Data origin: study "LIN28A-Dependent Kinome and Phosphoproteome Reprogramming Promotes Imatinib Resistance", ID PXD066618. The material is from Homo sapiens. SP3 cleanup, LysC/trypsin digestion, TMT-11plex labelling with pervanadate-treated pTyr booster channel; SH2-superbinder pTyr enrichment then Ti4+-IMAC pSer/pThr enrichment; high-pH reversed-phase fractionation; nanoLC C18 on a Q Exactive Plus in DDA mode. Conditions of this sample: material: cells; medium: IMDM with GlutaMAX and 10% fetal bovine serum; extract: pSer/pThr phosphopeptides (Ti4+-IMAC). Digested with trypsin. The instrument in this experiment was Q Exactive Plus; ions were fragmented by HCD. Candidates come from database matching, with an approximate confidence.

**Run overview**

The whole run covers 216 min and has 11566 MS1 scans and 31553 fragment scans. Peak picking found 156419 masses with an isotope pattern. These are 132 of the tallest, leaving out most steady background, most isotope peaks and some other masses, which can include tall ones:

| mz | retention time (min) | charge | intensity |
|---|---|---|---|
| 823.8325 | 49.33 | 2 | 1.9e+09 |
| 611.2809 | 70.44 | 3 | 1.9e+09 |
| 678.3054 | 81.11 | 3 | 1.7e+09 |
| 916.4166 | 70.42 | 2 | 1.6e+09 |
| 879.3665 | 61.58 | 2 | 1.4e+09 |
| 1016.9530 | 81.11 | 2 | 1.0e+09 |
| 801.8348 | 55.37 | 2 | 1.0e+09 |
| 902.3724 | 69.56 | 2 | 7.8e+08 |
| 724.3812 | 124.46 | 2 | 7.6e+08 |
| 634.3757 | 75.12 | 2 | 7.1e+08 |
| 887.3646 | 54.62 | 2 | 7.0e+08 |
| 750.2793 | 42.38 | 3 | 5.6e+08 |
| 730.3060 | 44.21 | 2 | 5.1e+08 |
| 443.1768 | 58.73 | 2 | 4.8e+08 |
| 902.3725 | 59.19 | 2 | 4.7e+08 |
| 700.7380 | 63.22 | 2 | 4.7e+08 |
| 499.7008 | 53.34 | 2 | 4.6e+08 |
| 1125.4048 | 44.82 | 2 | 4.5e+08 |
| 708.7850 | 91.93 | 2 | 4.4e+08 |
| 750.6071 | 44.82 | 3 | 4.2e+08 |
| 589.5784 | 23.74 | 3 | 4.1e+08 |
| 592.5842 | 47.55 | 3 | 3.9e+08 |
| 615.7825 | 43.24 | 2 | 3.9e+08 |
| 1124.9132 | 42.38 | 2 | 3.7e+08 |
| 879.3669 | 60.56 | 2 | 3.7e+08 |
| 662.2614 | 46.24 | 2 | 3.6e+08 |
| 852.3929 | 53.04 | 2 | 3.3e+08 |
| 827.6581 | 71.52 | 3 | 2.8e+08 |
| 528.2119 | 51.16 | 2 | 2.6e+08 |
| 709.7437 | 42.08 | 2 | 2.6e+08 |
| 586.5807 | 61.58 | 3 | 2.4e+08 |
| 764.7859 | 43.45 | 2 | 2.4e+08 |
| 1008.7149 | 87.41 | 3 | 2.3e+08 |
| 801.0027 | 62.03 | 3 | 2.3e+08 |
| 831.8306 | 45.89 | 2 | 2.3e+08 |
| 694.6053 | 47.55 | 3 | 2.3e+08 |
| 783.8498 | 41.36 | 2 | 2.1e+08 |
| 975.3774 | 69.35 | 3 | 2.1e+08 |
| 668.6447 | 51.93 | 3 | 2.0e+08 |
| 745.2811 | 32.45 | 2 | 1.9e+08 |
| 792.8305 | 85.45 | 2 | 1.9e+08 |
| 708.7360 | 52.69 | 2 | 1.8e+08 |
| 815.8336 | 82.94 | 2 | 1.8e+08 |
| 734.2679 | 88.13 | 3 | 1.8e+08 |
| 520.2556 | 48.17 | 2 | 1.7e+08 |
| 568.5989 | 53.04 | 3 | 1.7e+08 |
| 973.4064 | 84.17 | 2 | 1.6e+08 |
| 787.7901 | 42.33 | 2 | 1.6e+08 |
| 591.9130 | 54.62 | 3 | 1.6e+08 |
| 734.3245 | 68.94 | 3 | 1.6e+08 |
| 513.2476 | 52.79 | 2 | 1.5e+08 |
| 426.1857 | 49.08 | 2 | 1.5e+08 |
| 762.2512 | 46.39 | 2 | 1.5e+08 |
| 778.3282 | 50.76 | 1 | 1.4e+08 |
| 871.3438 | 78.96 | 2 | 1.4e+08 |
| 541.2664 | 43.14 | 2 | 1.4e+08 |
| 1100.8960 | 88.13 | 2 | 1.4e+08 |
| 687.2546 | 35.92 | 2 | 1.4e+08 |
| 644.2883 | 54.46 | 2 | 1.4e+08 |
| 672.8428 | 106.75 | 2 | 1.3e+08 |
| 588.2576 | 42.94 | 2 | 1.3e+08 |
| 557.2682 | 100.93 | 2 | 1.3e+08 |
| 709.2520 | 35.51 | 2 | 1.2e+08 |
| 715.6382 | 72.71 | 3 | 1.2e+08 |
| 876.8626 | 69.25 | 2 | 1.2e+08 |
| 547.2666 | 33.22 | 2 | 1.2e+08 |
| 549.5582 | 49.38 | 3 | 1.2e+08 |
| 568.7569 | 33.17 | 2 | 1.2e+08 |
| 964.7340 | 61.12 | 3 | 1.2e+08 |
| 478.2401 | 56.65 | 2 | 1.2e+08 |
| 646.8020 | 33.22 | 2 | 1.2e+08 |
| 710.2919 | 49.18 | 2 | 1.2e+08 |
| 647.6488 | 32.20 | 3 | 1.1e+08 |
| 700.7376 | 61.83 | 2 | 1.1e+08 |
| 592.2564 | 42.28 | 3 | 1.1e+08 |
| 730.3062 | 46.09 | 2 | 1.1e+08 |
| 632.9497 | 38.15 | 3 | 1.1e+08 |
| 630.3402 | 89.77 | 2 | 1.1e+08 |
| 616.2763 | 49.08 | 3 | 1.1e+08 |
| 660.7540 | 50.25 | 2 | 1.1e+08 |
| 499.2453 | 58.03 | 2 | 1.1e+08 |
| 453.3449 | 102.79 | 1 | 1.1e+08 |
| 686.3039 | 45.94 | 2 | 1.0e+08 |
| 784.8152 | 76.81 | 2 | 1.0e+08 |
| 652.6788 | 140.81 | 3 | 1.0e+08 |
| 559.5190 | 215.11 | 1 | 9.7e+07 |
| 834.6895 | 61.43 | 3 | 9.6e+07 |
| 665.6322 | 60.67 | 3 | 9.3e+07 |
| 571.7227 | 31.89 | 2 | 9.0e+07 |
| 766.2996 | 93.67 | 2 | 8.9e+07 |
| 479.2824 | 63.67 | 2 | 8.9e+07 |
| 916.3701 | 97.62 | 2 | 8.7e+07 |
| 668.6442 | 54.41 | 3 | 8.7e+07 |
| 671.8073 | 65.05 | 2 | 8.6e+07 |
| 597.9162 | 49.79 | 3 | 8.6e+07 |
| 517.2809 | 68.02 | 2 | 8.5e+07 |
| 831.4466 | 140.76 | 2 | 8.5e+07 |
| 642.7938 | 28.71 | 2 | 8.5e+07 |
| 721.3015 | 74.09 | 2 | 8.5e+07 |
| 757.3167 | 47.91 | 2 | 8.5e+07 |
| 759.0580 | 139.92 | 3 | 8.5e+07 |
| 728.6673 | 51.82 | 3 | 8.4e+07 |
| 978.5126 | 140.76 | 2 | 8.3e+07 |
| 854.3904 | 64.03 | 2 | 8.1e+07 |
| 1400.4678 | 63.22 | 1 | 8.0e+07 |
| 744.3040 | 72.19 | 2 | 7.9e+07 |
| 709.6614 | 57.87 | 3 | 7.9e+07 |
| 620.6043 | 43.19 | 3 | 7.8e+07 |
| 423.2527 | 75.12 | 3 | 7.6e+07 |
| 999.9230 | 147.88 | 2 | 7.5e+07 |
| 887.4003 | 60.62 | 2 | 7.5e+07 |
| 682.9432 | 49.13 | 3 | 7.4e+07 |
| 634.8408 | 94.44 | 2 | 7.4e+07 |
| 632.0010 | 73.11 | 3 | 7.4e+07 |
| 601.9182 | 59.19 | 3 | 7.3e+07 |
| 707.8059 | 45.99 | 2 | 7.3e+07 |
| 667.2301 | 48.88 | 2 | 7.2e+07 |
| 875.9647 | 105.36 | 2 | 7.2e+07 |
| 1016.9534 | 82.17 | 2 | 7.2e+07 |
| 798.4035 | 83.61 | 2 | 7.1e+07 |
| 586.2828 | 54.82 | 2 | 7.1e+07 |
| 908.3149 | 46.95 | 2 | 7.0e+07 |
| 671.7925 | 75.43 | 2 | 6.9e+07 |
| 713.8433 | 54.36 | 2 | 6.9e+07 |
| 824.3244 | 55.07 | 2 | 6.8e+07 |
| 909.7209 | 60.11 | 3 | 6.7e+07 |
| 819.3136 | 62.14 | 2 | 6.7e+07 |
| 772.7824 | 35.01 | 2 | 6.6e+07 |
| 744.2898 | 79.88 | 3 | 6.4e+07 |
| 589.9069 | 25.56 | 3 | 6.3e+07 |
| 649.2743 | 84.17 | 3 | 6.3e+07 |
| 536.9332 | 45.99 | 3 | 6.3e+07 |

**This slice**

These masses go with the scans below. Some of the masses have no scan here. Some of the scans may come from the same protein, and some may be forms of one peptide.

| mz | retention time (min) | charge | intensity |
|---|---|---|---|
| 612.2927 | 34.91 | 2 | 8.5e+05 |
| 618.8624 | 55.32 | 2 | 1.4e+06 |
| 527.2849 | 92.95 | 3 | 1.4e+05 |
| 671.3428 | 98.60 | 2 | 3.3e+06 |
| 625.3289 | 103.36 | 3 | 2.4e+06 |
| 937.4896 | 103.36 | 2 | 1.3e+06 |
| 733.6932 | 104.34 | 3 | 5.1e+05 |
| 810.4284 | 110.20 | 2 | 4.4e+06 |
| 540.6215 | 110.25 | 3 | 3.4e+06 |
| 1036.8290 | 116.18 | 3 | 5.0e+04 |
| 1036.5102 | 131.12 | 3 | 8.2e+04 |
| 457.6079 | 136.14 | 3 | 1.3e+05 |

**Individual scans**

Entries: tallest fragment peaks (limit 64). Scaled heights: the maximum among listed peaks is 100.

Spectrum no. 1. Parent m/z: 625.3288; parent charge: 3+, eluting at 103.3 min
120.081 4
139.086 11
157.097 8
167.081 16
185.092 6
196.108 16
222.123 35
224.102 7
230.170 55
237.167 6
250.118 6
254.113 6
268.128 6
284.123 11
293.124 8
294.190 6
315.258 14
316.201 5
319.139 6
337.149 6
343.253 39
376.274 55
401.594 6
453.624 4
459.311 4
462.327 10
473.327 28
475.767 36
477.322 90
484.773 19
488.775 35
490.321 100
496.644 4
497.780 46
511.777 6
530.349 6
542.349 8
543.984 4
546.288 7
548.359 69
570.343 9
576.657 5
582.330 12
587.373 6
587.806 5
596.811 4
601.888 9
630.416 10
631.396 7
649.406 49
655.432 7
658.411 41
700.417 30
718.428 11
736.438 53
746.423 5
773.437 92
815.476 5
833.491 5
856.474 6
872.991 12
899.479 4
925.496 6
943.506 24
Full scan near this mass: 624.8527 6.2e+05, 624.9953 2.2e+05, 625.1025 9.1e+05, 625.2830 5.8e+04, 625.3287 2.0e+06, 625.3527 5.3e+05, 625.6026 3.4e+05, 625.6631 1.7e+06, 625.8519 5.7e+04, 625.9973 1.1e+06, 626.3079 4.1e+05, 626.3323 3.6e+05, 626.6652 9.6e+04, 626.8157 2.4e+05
Peaks accounted for:
mz,ion
376.274,y1 +K(+229.16)
477.322,y2 +T
548.359,y3 +A
649.406,y4 +T
736.438,y5 +S
833.491,y6 +P
343.253,b1 +(+229.16)-L
490.321,b2 +F
587.373,b3 +P
658.411,b4 +A
773.437,b5 +D
459.311,y2-H2O
530.349,y3-H2O
631.396,y4-H2O
316.201,y4-H2O++
718.428,y5-H2O
815.476,y6-H2O
856.474,b6-H2O
943.506,b7-H3PO4
315.258,a1
462.327,a2
630.416,a4
157.097,internal PS-CO
167.081,internal PS-H2O
185.092,internal PS
284.123,internal PAD
120.081,immonium F
230.170,intact tag
Candidate: (+229.16)-LFPADTS(+79.97)PSTATK(+229.16) (fairly confident); (+229.16)-LFPADT(+79.97)SPSTATK(+229.16) (doubtful)

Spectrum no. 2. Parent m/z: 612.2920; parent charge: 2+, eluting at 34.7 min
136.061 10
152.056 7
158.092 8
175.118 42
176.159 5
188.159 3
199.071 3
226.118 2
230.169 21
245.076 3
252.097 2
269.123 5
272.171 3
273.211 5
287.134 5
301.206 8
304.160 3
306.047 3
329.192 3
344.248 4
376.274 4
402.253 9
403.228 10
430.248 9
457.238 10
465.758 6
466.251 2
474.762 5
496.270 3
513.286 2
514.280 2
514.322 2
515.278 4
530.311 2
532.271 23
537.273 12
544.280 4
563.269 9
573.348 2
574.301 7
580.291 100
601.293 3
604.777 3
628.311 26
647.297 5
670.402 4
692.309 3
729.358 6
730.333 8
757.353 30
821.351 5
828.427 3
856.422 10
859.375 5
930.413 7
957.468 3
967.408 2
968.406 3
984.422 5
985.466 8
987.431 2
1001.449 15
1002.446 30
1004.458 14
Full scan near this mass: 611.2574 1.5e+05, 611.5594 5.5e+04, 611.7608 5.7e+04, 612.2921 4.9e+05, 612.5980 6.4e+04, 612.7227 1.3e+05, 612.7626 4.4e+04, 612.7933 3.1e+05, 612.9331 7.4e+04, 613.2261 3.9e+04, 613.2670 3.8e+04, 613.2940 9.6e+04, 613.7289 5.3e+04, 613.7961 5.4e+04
Peaks accounted for:
mz,ion
175.118,y1 +R
304.160,y2 +E
403.228,y3 +V
532.271,y4 +E
647.297,y5 +D
301.206,b1 +(+229.16)-A
430.248,b2 +E
692.309,b4 +M(+15.99)D
821.351,b5 +E
158.092,y1-NH3
287.134,y2-NH3
730.333,y6-CH4SO
859.375,y7-CH4SO
513.286,b3-CH4SO
628.311,b4-CH4SO
757.353,b5-CH4SO
856.422,b6-CH4SO
985.466,b7-CH4SO
273.211,a1
402.253,a2
580.291,prec-CH4SO++
230.169,intact tag
Candidate: (+229.16)-AEM(+15.99)DEVER (confident)

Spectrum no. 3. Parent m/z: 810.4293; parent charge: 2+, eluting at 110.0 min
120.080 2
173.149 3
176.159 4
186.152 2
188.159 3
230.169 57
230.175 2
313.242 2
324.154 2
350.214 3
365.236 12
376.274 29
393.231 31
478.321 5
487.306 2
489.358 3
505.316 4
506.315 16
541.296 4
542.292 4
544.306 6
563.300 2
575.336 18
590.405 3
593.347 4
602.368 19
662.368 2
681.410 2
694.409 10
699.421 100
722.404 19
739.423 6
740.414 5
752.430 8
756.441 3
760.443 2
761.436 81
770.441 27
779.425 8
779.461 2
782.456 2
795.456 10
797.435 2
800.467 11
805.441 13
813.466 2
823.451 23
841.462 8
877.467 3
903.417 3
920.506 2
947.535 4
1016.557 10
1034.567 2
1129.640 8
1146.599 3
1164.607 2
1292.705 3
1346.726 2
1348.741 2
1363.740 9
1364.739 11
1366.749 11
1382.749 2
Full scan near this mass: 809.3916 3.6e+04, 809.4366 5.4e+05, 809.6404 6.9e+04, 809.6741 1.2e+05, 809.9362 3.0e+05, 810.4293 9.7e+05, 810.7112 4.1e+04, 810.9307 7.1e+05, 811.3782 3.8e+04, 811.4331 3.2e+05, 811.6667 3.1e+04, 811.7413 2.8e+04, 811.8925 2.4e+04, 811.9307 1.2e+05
Peaks accounted for:
mz,ion
376.274,y1 +K(+229.16)
505.316,y2 +E
602.368,y3 +P
699.421,y4 +P
350.214,y4++
800.467,y5 +T
947.535,y6 +F
393.231,b1 +(+229.16)-Y
506.315,b2 +L
487.306,y2-H2O
681.410,y4-H2O
782.456,y5-H2O
1016.557,y7-H3PO4
1129.640,y8-H3PO4
575.336,b3-H3PO4
722.404,b4-H3PO4
823.451,b5-H3PO4
903.417,b5-H2O
920.506,b6-H3PO4
1146.599,b8-H3PO4
365.236,a1
478.321,a2
761.436,prec-H3PO4++
324.154,internal PPE
120.080,immonium F
230.169,intact tag
Candidate: (+229.16)-YLS(+79.97)FTPPEK(+229.16) (fairly confident); (+229.16)-YLSFT(+79.97)PPEK(+229.16) (doubtful)

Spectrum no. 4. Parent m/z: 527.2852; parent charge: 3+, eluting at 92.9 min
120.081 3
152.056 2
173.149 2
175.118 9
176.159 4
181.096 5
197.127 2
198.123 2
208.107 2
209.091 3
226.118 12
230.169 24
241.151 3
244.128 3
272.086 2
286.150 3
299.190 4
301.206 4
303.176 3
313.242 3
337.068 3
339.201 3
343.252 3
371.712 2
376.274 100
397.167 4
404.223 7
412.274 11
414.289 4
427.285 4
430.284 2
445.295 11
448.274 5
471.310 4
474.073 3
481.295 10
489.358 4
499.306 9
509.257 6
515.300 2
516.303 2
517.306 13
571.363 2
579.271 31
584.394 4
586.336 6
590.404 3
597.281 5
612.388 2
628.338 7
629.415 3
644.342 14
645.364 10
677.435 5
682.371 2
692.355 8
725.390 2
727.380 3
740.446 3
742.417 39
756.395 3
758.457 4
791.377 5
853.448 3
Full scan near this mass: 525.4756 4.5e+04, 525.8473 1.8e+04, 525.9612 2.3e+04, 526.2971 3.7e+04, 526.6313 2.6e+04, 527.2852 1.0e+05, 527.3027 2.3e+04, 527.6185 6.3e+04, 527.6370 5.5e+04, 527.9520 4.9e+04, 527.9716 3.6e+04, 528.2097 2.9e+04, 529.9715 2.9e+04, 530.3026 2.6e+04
Peaks accounted for:
mz,ion
175.118,y1 +R
303.176,y2 +Q
404.223,y3 +T
517.306,y4 +L
645.364,y5 +Q
742.417,y6 +P
371.712,y6++
397.167,b1 +(+229.16)-S(+79.97)
597.281,b3 +LS
286.150,y2-NH3
628.338,y5-NH3
725.390,y6-NH3
853.448,y7-NH3
412.274,b2-H3PO4
499.306,b3-H3PO4
579.271,b3-H2O
612.388,b4-H3PO4
692.355,b4-H2O
740.446,b5-H3PO4
339.201,internal LQP
230.169,intact tag
Candidate: (+229.16)-S(+79.97)LSLQPQLTQR (confident)
Another precursor seems to contribute: (+229.16)-ALDDM(+15.99)ISTLK(+229.16) (3+), giving y1 376.274, b2 414.289, y2 489.358, y3 590.404, b4 644.342, y4 677.435, b5 791.377

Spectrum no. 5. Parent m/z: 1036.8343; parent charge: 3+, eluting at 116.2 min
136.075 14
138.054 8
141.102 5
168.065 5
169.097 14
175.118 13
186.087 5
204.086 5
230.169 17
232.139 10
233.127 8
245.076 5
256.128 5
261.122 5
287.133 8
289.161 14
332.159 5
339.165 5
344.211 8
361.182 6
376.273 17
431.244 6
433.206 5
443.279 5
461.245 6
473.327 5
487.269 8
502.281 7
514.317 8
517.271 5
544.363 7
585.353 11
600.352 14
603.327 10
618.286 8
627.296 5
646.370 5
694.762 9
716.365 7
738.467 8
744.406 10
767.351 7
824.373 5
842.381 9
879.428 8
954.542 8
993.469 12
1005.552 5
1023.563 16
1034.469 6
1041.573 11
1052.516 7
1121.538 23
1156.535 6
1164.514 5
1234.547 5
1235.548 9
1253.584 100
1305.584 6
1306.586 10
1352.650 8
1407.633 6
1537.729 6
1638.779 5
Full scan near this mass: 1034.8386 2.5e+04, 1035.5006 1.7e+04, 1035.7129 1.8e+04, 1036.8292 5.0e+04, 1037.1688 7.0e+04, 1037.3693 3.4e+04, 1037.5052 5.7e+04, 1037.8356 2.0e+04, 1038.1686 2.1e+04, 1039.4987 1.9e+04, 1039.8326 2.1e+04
Peaks accounted for:
mz,ion
175.118,y1 +R
232.139,y2 +G
361.182,y3 +E
716.365,y6 +NQL
879.428,y7 +Y
993.469,y8 +N
1156.535,y9 +Y
1253.584,y10 +P
627.296,y10++
1352.650,y11 +V
1537.729,y13 +GQ
1638.779,y14 +T
842.381,b6
1052.516,b8 +PL
618.286,y10-H2O++
487.269,b3-H3PO4
600.352,b4-H3PO4
767.351,b5-H2O
744.406,b6-H3PO4
824.373,b6-H2O
954.542,b8-H3PO4
1041.573,b9-H3PO4
1121.538,b9-H2O
141.102,internal PA-CO
169.097,internal PA
186.087,internal GQ
233.127,internal PY-CO
256.128,internal SPA
261.122,internal PY
287.133,internal TGQ
332.159,internal PAY
433.206,internal PAYT
136.075,immonium Y
230.169,intact tag
Candidate: (+229.16)-TSS(+79.97)ISGPLSPAYTGQVPYNYNQLEGR (tentative); (+229.16)-TS(+79.97)SISGPLSPAYTGQVPYNYNQLEGR (doubtful); (+229.16)-T(+79.97)SSISGPLSPAYTGQVPYNYNQLEGR (doubtful)

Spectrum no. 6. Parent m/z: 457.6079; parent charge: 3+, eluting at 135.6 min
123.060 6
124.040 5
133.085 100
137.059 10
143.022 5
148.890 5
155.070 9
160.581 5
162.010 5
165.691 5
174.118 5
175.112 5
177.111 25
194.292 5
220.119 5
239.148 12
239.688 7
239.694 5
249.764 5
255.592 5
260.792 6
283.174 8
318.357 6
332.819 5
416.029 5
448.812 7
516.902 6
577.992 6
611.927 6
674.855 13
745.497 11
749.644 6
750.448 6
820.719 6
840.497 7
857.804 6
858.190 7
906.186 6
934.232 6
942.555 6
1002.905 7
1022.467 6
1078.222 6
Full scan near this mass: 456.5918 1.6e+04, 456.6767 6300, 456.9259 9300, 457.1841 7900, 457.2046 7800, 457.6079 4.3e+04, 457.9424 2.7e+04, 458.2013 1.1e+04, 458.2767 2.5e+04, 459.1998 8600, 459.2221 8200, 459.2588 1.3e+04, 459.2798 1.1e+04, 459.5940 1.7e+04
Peaks accounted for: no assignments
Candidate: no confident match

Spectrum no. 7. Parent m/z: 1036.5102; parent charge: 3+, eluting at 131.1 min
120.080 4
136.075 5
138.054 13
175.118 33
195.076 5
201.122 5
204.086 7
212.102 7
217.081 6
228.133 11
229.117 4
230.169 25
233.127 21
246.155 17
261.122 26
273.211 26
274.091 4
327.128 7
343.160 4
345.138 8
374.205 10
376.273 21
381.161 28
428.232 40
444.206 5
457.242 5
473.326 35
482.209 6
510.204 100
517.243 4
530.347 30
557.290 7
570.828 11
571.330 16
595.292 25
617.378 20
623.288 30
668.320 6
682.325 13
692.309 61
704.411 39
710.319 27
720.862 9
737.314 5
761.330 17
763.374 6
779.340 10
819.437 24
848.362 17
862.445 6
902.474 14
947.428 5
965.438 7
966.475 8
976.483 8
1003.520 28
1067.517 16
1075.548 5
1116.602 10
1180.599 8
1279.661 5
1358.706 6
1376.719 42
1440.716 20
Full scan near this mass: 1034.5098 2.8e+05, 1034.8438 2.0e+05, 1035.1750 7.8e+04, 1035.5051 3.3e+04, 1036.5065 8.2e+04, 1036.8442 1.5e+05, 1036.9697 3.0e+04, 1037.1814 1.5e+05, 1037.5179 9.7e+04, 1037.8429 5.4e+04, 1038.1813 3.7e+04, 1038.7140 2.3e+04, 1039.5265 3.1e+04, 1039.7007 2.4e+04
Peaks accounted for:
mz,ion
376.273,y1 +K(+229.16)
473.326,y2 +P
530.347,y3 +G
617.378,y4 +S
704.411,y5 +S
819.437,y6 +D
966.475,y7 +M(+15.99)
1067.517,y8 +T
1180.599,y9 +L
1440.716,y11 +PY
720.862,y11++
381.161,b1 +(+229.16)-C(+47.98)
510.204,b2 +E
623.288,b3 +L
710.319,b4 +S
902.474,y7-CH4SO
1003.520,y8-CH4SO
1116.602,y9-CH4SO
1279.661,y10-CH4SO
1376.719,y11-CH4SO
692.309,b4-H2O
779.340,b5-H2O
965.438,b7-H2O
482.209,a2
595.292,a3
682.325,a4
201.122,internal LS
217.081,internal TD
228.133,internal VQ
229.117,internal DI
233.127,internal PY-CO
261.122,internal PY
327.128,internal QTD-H2O
343.160,internal DIN
345.138,internal QTD
374.205,internal LPY
444.206,internal VQTD
737.314,internal PYLTM(+15.99)D
136.075,immonium Y
230.169,intact tag
Candidate: (+229.16)-C(+47.98)ELSSSVQTDINLPYLTM(+15.99)DSSGPK(+229.16) (fairly confident)

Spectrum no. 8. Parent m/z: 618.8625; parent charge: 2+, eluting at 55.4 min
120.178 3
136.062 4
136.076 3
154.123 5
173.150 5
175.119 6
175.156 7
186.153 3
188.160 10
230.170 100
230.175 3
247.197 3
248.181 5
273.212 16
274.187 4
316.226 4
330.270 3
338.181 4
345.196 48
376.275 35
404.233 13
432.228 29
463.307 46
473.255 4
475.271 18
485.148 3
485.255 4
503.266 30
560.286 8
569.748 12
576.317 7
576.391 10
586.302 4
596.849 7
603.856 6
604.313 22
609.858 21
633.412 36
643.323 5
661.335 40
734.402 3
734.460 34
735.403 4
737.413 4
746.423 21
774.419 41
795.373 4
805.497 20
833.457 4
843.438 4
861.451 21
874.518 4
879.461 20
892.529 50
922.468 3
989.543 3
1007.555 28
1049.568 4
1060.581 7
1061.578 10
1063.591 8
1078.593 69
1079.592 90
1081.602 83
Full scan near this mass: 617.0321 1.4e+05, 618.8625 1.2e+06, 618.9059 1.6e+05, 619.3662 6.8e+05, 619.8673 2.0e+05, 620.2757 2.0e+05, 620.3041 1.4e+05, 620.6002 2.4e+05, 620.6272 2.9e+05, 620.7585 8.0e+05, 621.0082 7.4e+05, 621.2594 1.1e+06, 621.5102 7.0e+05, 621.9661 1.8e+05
Peaks accounted for:
mz,ion
376.275,y1 +K(+229.16)
463.307,y2 +S
576.391,y3 +L
633.412,y4 +G
734.460,y5 +T
805.497,y6 +A
892.529,y7 +S
345.196,b1 +(+229.16)-D
432.228,b2 +S
503.266,b3 +A
604.313,b4 +T
661.335,b5 +G
774.419,b6 +L
861.451,b7 +S
874.518,y7-H2O
485.255,b3-H2O
586.302,b4-H2O
643.323,b5-H2O
843.438,b7-H2O
404.233,a2
475.271,a3
576.317,a4
746.423,a6
833.457,a7
609.858,prec-H2O++
230.170,intact tag
Candidate: (+229.16)-DSATGLSK(+229.16) (confident)

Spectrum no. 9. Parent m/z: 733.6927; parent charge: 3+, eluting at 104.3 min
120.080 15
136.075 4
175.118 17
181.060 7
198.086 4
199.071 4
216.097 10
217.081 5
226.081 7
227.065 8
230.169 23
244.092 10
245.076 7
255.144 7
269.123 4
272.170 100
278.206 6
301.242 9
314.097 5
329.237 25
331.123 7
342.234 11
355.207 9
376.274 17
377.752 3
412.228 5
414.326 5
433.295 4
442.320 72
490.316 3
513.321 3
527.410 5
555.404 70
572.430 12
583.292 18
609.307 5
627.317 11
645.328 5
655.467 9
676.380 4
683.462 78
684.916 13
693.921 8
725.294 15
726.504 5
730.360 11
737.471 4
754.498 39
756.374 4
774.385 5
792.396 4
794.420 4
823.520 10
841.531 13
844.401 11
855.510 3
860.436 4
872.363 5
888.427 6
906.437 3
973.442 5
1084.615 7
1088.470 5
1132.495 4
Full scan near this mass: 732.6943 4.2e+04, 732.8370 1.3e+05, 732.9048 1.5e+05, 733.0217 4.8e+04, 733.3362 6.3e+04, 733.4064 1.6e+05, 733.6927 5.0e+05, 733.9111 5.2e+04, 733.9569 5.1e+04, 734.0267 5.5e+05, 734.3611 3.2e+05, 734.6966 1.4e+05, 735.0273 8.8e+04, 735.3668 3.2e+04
Peaks accounted for:
mz,ion
175.118,y1 +R
272.170,y2 +P
725.294,y6
872.363,y7 +F
329.237,b1 +(+229.16)-V
442.320,b2 +L
555.404,b3 +L
683.462,b4 +Q
754.498,b5 +A
841.531,b6 +S
1084.615,b8 +QD
255.144,y2-NH3
355.207,y3-H3PO4
627.317,y6-H3PO4
774.385,y7-H3PO4
888.427,y8-H3PO4
1132.495,y10-H3PO4
737.471,b5-NH3
823.520,b6-H2O
301.242,a1
414.326,a2
527.410,a3
655.467,a4
726.504,a5
198.086,internal SQ-H2O
216.097,internal SQ
217.081,internal DE-CO
227.065,internal DE-H2O
244.092,internal QD
245.076,internal DE
331.123,internal SQD
120.080,immonium F
230.169,intact tag
Candidate: (+229.16)-VLLQASQDENFGNTT(+79.97)PR (confident)

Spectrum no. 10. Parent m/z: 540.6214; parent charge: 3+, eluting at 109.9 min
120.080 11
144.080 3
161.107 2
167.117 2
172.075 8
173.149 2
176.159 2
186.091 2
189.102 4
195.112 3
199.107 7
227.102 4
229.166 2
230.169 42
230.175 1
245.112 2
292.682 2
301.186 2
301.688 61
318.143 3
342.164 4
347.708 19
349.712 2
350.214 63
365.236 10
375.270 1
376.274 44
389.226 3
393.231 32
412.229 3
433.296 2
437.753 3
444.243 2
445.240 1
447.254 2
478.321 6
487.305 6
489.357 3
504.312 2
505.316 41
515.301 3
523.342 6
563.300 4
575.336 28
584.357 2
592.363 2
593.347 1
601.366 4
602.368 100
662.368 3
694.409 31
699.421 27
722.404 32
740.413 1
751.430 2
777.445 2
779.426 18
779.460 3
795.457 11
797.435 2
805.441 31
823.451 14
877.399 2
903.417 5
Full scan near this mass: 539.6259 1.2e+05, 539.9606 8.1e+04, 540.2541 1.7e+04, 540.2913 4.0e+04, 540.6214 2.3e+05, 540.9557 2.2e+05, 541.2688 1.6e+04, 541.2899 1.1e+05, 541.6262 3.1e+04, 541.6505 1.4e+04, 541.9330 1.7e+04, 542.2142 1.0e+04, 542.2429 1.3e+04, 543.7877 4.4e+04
The same neutral mass as scan 3, at another charge and at about the same time. A modification may sit on another residue here, which would move the fragments between the two sites. Recurring here: that scan's b1, y1, y2, y3, y4 and y4++.
Peaks accounted for:
mz,ion
376.274,y1 +K(+229.16)
505.316,y2 +E
602.368,y3 +P
301.688,y3++
699.421,y4 +P
350.214,y4++
393.231,b1 +(+229.16)-Y
593.347,b3 +LS
740.413,b4 +F
487.305,y2-H2O
584.357,y3-H2O
292.682,y3-H2O++
575.336,b3-H2O
722.404,b4-H2O
823.451,b5-H3PO4
903.417,b5-H2O
365.236,a1
478.321,a2
167.117,internal PP-CO
195.112,internal PP
199.107,internal PE-CO
227.102,internal PE
120.080,immonium F
230.169,intact tag
Candidate: (+229.16)-YLSFT(+79.97)PPEK(+229.16) (leaning); (+229.16)-YLS(+79.97)FTPPEK(+229.16) (doubtful)

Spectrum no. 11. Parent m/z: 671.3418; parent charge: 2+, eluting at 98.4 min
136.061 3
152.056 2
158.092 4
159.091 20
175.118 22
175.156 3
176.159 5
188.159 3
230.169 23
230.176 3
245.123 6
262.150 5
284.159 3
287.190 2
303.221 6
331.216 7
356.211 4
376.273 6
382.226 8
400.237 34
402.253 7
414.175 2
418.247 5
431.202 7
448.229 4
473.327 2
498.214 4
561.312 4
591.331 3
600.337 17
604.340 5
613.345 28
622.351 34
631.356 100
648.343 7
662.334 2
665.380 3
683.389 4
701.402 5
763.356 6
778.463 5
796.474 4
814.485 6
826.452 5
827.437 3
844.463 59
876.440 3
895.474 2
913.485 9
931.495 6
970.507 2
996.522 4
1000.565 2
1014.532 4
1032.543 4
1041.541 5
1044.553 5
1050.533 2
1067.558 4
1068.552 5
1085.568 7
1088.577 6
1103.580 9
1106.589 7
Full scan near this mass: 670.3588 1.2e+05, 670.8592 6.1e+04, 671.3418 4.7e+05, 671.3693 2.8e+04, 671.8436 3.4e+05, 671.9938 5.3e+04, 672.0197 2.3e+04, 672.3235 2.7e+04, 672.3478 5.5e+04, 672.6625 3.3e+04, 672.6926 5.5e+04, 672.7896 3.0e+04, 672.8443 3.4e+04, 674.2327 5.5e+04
Peaks accounted for:
mz,ion
175.118,y1 +R
262.150,y2 +S
448.229,y3 +W
561.312,y4 +L
648.343,y5 +S
844.463,y7 +PV
331.216,b1 +(+229.16)-T
498.214,b2 +S(+79.97)
158.092,y1-NH3
245.123,y2-NH3
431.202,y3-NH3
826.452,y7-H2O
827.437,y7-NH3
913.485,y8-H3PO4
400.237,b2-H3PO4
683.389,b5-H3PO4
763.356,b5-H2O
796.474,b6-H3PO4
876.440,b6-H2O
303.221,a1
622.351,prec-H3PO4++
662.334,prec-H2O++
284.159,internal PVS
159.091,immonium W
230.169,intact tag
Candidate: (+229.16)-TS(+79.97)PVSLWSR (confident)

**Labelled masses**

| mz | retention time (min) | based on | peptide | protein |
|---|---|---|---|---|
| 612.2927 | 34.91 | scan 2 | (+229.16)-AEM(+15.99)DEVER | DIAPH1 |
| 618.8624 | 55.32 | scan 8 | (+229.16)-DSATGLSK(+229.16) | U2AF2 |
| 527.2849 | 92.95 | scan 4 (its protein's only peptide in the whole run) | (+229.16)-S(+79.97)LSLQPQLTQR | TBXA2R (rests on one peptide) |
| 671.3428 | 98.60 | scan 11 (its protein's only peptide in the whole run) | (+229.16)-TS(+79.97)PVSLWSR | SPTB (rests on one peptide) |
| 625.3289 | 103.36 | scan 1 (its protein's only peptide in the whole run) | (+229.16)-LFPADTS(+79.97)PSTATK(+229.16) (site uncertain) | ZCCHC8 (rests on one peptide) |
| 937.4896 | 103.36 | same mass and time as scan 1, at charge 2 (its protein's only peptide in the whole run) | (+229.16)-LFPADTS(+79.97)PSTATK(+229.16) (site uncertain) | ZCCHC8 (rests on one peptide) |
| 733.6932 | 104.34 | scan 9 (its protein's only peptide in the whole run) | (+229.16)-VLLQASQDENFGNTT(+79.97)PR | NUP107 (rests on one peptide) |
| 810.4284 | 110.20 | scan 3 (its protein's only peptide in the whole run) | (+229.16)-YLS(+79.97)FTPPEK(+229.16) (site uncertain) | PAK2 (rests on one peptide) |
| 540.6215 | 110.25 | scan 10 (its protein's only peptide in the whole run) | (+229.16)-YLSFT(+79.97)PPEK(+229.16) (site uncertain) | PAK2 (rests on one peptide) |
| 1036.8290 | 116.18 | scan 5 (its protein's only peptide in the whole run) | (+229.16)-TSS(+79.97)ISGPLSPAYTGQVPYNYNQLEGR (site uncertain) | SPTBN1 (rests on one peptide) |
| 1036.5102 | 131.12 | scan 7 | (+229.16)-C(+47.98)ELSSSVQTDINLPYLTM(+15.99)DSSGPK(+229.16) | HSPA9 |
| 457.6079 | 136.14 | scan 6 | no label | - |